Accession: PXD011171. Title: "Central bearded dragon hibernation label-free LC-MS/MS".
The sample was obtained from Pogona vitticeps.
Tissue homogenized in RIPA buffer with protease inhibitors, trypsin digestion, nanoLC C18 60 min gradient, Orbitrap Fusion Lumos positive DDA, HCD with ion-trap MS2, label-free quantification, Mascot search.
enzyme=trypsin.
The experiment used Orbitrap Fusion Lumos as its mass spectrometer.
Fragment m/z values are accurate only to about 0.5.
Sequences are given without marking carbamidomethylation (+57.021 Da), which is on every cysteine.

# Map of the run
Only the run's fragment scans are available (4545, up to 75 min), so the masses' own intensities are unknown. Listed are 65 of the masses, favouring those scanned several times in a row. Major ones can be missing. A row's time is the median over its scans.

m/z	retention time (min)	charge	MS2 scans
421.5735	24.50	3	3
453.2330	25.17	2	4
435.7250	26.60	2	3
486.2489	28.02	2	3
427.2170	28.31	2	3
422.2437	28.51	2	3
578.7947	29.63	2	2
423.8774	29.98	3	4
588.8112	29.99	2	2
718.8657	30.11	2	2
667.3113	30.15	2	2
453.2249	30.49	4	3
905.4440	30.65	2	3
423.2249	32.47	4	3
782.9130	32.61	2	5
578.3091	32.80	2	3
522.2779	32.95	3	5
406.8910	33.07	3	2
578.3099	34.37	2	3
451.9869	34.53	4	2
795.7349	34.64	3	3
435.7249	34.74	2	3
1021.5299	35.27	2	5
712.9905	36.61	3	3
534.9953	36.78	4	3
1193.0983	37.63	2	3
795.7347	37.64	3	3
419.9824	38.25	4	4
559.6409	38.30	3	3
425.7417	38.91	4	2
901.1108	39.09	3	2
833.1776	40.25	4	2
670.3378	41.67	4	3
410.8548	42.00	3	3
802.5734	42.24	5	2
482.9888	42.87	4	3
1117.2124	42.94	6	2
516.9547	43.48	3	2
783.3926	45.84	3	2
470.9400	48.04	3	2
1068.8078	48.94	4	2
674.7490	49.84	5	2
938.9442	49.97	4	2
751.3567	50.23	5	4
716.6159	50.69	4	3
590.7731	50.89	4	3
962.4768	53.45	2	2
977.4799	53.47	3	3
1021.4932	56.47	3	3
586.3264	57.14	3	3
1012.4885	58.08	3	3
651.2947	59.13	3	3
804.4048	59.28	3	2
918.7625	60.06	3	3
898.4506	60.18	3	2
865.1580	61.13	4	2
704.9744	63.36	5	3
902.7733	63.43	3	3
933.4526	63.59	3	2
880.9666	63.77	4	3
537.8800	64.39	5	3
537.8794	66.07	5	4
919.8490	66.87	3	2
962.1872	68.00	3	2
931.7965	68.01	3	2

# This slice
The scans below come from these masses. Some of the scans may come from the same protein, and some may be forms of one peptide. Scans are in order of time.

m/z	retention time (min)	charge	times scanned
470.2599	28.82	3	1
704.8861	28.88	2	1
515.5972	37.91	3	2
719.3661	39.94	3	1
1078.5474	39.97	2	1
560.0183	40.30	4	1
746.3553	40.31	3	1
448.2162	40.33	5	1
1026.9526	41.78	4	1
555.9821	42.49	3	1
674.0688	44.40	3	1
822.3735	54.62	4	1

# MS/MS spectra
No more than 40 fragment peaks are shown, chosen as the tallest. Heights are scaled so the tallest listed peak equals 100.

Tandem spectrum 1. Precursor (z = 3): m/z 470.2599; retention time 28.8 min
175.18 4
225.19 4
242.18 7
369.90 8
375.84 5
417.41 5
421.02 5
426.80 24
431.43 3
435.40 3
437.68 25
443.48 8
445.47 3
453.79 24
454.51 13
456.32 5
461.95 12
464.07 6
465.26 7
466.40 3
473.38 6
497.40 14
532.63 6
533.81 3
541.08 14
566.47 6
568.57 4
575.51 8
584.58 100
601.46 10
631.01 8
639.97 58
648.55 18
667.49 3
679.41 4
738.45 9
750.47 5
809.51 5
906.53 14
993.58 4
Fragment matches: {"175.18": "y1 +R", "473.38": "y4 +NLA", "601.46": "y5 +K", "738.45": "y6 +H", "369.90": "y6(2+)", "809.51": "y7 +A", "906.53": "y8 +P", "453.79": "y8(2+)", "993.58": "y9 +S", "497.40": "y9(2+)", "541.08": "y10(2+) +S", "584.58": "y11(2+) +S", "648.55": "y12(2+) +Q", "242.18": "b2 +IQ", "456.32": "y4-NH3", "426.80": "y12-H2O(3+)", "225.19": "b2-NH3"}
Best hit: IQSSSPAHKNLAR
Certainty: 99%
Protein: Zinc finger C2HC domain-containing protein 1A (ZC2HC1A, A0ABM5GBY0)

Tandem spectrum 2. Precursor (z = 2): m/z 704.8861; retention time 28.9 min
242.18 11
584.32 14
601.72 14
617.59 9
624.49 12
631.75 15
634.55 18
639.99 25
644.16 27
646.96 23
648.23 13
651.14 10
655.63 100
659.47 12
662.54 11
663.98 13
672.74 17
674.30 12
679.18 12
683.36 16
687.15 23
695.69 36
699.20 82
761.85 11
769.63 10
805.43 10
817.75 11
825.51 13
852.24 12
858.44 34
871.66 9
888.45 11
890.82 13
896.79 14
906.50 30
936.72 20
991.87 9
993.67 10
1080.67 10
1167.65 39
The same neutral mass as scan 1, at another charge and at about the same time. Recurring here: that scan's b2, y5, y8 and y9.
Fragment matches: {"601.72": "y5", "906.50": "y8 +PAH", "993.67": "y9 +S", "1080.67": "y10 +S", "1167.65": "y11 +S", "242.18": "b2 +IQ", "936.72": "b9", "584.32": "y11(2+) or y5-NH3", "695.69": "prec-H2O(2+)"}
Best hit: IQSSSPAHKNLAR
Certainty: 99%
Protein: Zinc finger C2HC domain-containing protein 1A (ZC2HC1A, A0ABM5GBY0)

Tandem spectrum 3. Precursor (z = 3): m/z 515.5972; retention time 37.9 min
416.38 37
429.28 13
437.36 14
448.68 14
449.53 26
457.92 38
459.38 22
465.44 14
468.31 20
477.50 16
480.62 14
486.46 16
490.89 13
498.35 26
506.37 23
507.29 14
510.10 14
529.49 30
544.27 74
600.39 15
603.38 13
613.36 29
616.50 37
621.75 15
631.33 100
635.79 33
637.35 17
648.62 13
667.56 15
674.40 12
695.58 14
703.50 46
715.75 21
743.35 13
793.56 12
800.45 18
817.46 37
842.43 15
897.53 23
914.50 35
Fragment matches: {"416.38": "y3 +LQR", "529.49": "y4 +I", "616.50": "y5 +S", "703.50": "y6 +S", "817.46": "y7 +N", "914.50": "y8 +P", "457.92": "y8(2+)", "429.28": "b4", "544.27": "b5 +D", "631.33": "b6 +S", "842.43": "b8 +PN", "465.44": "b9(2+) +S", "800.45": "y7-NH3", "897.53": "y8-NH3", "603.38": "a6"}
Best hit: RSANDSPNSSILQR
Certainty: 99%
Protein: Anillin isoform X1 (ANLN, A0ABM5GQE8)

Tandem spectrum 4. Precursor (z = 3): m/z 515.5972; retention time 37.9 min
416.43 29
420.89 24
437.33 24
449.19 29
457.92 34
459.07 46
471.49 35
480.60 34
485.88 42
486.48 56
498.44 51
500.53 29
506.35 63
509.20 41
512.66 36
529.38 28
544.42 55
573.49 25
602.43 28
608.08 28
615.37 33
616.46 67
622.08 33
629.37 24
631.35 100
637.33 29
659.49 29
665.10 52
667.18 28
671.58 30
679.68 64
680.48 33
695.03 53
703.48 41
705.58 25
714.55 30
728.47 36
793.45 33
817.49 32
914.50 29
Same precursor as scan 3 and at about the same time. Shared peaks include scan 3's b6, y3, y4, y5, y6, y7, y8 and y8(2+).
Fragment matches: {"416.43": "y3 +LQR", "529.38": "y4 +I", "616.46": "y5 +S", "703.48": "y6 +S", "817.49": "y7 +N", "914.50": "y8 +P", "457.92": "y8(2+)", "695.03": "y13(2+)", "631.35": "b6", "728.47": "b7 +P", "622.08": "b12(2+)"}
Best hit: RSANDSPNSSILQR
Certainty: 99%
Protein: Anillin isoform X1 (ANLN, A0ABM5GQE8)

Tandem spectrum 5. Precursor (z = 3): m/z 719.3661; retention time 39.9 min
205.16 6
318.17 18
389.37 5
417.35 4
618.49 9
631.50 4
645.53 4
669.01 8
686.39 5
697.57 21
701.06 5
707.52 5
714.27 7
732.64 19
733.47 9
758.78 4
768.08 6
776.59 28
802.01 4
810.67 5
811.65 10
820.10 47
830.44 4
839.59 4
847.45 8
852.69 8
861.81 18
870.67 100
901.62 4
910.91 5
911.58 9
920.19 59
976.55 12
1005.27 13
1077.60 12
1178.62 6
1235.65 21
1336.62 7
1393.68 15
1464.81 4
Fragment matches: {"631.50": "y5", "847.45": "y7 +DT", "976.55": "y8 +E", "1077.60": "y9 +T", "1178.62": "y10 +T", "1235.65": "y11 +G", "618.49": "y11(2+)", "1336.62": "y12 +T", "669.01": "y12(2+)", "1393.68": "y13 +G", "697.57": "y13(2+)", "1464.81": "y14 +A", "776.59": "y15(2+) +S", "820.10": "y16(2+) +S", "870.67": "y17(2+) +T", "920.19": "y18(2+) +V", "1005.27": "y20(2+) +GI", "205.16": "b2 +FG", "318.17": "b3 +I", "417.35": "b4 +V", "830.44": "y7-NH3", "910.91": "y18-H2O(2+)", "389.37": "a4", "732.64": "y6 or y14(2+)"}
Best hit: FGIVTSSAGTGTTEDTEAKKR
Certainty: 99%
Protein: SAP domain-containing ribonucleoprotein (SARNP, A0A6J0SQM9)

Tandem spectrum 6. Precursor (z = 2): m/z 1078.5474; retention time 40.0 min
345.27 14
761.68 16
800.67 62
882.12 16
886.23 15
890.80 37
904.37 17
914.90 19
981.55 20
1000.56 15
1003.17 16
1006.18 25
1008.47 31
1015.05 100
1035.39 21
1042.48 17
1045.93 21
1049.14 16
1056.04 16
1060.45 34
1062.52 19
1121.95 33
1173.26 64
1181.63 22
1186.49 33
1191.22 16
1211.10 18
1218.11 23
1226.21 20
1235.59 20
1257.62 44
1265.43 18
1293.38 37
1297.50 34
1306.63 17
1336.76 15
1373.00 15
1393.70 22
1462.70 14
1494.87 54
The same neutral mass as scan 5, at another charge and at about the same time. Shared peaks include scan 5's y11, y12 and y13.
Fragment matches: {"1235.59": "y11", "1336.76": "y12 +T", "1393.70": "y13 +G"}
Best hit: FGIVTSSAGTGTTEDTEAKKR
Certainty: 60%
Protein: SAP domain-containing ribonucleoprotein (SARNP, A0A6J0SQM9), if the peptide is right

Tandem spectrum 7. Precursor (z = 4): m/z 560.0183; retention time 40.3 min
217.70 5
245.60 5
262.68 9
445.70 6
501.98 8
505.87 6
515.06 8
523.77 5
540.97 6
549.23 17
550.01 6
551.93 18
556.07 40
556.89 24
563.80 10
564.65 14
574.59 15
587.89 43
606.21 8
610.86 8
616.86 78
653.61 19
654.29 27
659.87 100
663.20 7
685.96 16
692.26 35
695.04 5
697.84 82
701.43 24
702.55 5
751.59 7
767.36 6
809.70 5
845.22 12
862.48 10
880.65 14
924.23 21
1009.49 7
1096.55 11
Fragment matches: {"574.59": "y5", "862.48": "y7 +CK", "1009.49": "y8 +F", "1096.55": "y9 +S", "501.98": "y12(3+) +RHI", "809.70": "y13(2+) +D", "845.22": "y14(2+) +A", "563.80": "y14(3+)", "880.65": "y15(2+) +A", "924.23": "y16(2+) +S", "549.23": "b5", "515.06": "b9(2+)"}
Best hit: FNESAADRHISFCKEQAAR
Certainty: 99%
Protein: Zinc finger C2HC domain-containing protein 1A (ZC2HC1A, A0ABM5GBY0)

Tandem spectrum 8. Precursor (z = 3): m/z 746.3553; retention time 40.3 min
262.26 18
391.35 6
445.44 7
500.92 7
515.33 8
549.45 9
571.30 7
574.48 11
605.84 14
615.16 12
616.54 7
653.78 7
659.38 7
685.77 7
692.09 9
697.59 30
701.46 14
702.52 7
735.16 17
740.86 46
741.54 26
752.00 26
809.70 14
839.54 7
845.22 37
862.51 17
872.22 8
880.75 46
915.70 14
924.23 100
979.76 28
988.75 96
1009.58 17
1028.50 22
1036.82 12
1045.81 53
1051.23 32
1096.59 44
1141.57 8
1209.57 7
Same neutral mass as scan 7, in a different charge state and at about the same time. The peaks in common include scan 7's y5, y7, y8, y9, y13(2+), y14(2+), y15(2+) and y16(2+).
Fragment matches: {"445.44": "y4", "574.48": "y5 +E", "862.51": "y7 +CK", "1009.58": "y8 +F", "1096.59": "y9 +S", "1209.57": "y10 +I", "752.00": "y12(2+) +RH", "809.70": "y13(2+) +D", "845.22": "y14(2+) +A", "880.75": "y15(2+) +A", "924.23": "y16(2+) +S", "616.54": "y16(3+)", "988.75": "y17(2+) +E", "1045.81": "y18(2+) +N", "697.59": "y18(3+)", "262.26": "b2 +FN", "391.35": "b3 +E", "1028.50": "b9", "1141.57": "b10 +I", "571.30": "b10(2+)", "615.16": "b11(2+) +S", "979.76": "y17-H2O(2+)"}
Best hit: FNESAADRHISFCKEQAAR
Certainty: 99%
Protein: Zinc finger C2HC domain-containing protein 1A (ZC2HC1A, A0ABM5GBY0)

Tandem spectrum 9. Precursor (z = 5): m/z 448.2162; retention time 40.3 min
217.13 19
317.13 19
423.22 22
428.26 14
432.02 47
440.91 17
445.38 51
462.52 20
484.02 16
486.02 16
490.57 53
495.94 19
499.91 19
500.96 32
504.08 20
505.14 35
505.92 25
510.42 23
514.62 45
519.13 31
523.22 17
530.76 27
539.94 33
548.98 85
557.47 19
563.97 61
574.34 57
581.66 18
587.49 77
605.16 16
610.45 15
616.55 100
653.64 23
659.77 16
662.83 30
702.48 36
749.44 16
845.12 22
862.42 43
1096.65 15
Same neutral mass as scan 7, at another charge and at about the same time. Shared peaks include scan 7's b9(2+), y5, y7, y9, y14(2+) and y14(3+).
Fragment matches: {"317.13": "y3 +AAR", "445.38": "y4 +Q", "574.34": "y5 +E", "702.48": "y6 +K", "862.42": "y7 +C", "432.02": "y7(2+)", "1096.65": "y9 +SF", "548.98": "y9(2+)", "605.16": "y10(2+) +I", "845.12": "y14(2+)", "563.97": "y14(3+)", "587.49": "y15(3+) +A", "616.55": "y16(3+) +S", "514.62": "b9(2+)", "428.26": "y4-NH3", "539.94": "y13(3+) or y9-H2O(2+)"}
Best hit: FNESAADRHISFCKEQAAR
Certainty: 99%
Protein: Zinc finger C2HC domain-containing protein 1A (ZC2HC1A, A0ABM5GBY0)

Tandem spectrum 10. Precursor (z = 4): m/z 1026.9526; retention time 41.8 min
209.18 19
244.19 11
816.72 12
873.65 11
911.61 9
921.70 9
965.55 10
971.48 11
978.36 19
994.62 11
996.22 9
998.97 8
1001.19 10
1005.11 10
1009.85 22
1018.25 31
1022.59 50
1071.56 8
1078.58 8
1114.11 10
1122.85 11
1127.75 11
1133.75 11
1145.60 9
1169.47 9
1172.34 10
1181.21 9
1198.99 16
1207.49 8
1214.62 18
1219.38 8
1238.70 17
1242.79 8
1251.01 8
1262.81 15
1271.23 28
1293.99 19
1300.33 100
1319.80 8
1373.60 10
Fragment matches: {"244.19": "y2 +PK", "911.61": "y9", "1127.75": "y11 +SE", "1214.62": "y12 +S", "1009.85": "y21(2+)", "1219.38": "y25(2+)", "1262.81": "y26(2+) +S", "209.18": "b2 +AH", "1145.60": "b10", "1181.21": "b22(2+)", "971.48": "b9-H2O", "1001.19": "b18(2+) or y21-NH3(2+)"}
Best hit: AHSSESYLNRTGYDSGDCSSSVNGGSSKSSEGNSPAQLPK
Certainty: 90%
Protein: Zinc finger C2HC domain-containing protein 1A (ZC2HC1A, A0ABM5GBY0)

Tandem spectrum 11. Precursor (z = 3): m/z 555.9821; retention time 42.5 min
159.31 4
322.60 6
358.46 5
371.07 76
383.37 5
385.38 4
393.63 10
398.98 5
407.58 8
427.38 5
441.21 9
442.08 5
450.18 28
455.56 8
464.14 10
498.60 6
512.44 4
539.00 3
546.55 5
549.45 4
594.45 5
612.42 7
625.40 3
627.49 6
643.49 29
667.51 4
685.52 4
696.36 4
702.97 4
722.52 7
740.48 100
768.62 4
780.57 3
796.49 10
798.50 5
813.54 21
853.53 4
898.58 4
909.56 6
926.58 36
Fragment matches: {"740.48": "y7", "371.07": "y7(2+)", "853.53": "y8 +L", "427.38": "y8(2+)", "512.44": "y10(2+) +GL", "643.49": "b5", "813.54": "b7 +GL", "926.58": "b8 +L", "464.14": "b8(2+)", "441.21": "y4-H2O", "625.40": "b5-H2O", "796.49": "b7-NH3", "909.56": "b8-NH3"}
Best hit: (+42.01)-PLSFRGLLGHSRAGR
Certainty: 50%
Protein: Ribosomal biogenesis protein LAS1L isoform X1 (LAS1L, A0ABM5EWF2), if the peptide is right

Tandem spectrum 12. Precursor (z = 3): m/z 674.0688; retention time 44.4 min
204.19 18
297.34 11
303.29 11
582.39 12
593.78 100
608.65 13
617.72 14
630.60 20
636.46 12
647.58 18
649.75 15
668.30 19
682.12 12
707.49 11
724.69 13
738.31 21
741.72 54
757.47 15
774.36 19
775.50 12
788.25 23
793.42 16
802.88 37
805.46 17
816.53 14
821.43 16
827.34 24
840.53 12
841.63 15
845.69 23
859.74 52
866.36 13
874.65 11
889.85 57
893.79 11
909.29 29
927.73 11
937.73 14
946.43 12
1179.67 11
Fragment matches: {"204.19": "y2 +GK", "303.29": "y3 +V", "874.65": "y10", "741.72": "y15(2+)", "805.46": "y16(2+) +K", "889.85": "y18(2+) +PA", "593.78": "y18(3+)", "774.36": "b15(2+)", "802.88": "b16(2+) +G", "859.74": "b17(2+) +L", "909.29": "b18(2+) +V", "937.73": "b19(2+) +G", "757.47": "y9-H2O", "636.46": "b6 or y19(3+)", "668.30": "prec-H2O(3+)"}
Best hit: (+42.01)-AEPAKPKRILVTGGSGLVGK
Certainty: 99%
Protein: GDP-L-fucose synthase (GFUS, A0ABM5GD05)

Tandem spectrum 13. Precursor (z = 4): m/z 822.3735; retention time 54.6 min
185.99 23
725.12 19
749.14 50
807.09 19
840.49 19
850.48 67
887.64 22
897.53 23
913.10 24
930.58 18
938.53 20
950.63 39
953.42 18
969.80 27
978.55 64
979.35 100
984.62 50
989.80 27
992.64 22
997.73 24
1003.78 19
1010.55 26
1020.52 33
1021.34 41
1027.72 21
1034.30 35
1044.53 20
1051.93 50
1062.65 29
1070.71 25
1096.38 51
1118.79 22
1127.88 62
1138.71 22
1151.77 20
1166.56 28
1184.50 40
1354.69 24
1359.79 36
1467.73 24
Fragment matches: {"887.64": "y7", "984.62": "y8 +P", "749.14": "y12(2+)", "978.55": "y17(2+)", "1051.93": "y18(2+) +F", "1062.65": "y28(3+)", "953.42": "b8", "1010.55": "b9 +G", "1184.50": "b11 +SS", "897.53": "y15-H2O(2+)", "969.80": "y17-H2O(2+)", "992.64": "b9-H2O", "1166.56": "b11-H2O"}
Best hit: TSMCRTESGSSFGSLSDERNLPYSIDAYR
Certainty: 90%
Protein: Anillin isoform X1 (ANLN, A0ABM5GQE8)

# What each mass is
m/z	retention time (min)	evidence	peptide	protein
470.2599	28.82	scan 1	IQSSSPAHKNLAR	ZC2HC1A
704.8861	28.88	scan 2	IQSSSPAHKNLAR	ZC2HC1A
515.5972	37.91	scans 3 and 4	RSANDSPNSSILQR	ANLN
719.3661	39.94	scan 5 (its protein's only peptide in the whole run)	FGIVTSSAGTGTTEDTEAKKR	SARNP (rests on one peptide)
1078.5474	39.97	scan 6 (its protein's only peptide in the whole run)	FGIVTSSAGTGTTEDTEAKKR (uncertain)	SARNP, if the peptide is right (rests on one peptide)
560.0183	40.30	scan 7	FNESAADRHISFCKEQAAR	ZC2HC1A
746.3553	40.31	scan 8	FNESAADRHISFCKEQAAR	ZC2HC1A
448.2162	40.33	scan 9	FNESAADRHISFCKEQAAR	ZC2HC1A
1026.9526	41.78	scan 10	AHSSESYLNRTGYDSGDCSSSVNGGSSKSSEGNSPAQLPK	ZC2HC1A
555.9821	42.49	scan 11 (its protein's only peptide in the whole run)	(+42.01)-PLSFRGLLGHSRAGR (uncertain)	LAS1L, if the peptide is right (rests on one peptide)
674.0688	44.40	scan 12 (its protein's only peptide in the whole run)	(+42.01)-AEPAKPKRILVTGGSGLVGK	GFUS (rests on one peptide)
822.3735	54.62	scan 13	TSMCRTESGSSFGSLSDERNLPYSIDAYR	ANLN

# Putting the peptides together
- Scans 1, 2, 7, 8, 9 and 10: 3 peptides of Zinc finger C2HC domain-containing protein 1A (ZC2HC1A, A0ABM5GBY0). These scans cover residues 129-147, 210-222 and 256-295 of its 322 residues.
- Scans 3, 4 and 13: 2 peptides of Anillin isoform X1 (ANLN, A0ABM5GQE8). These scans cover residues 602-644 of its 1110 residues.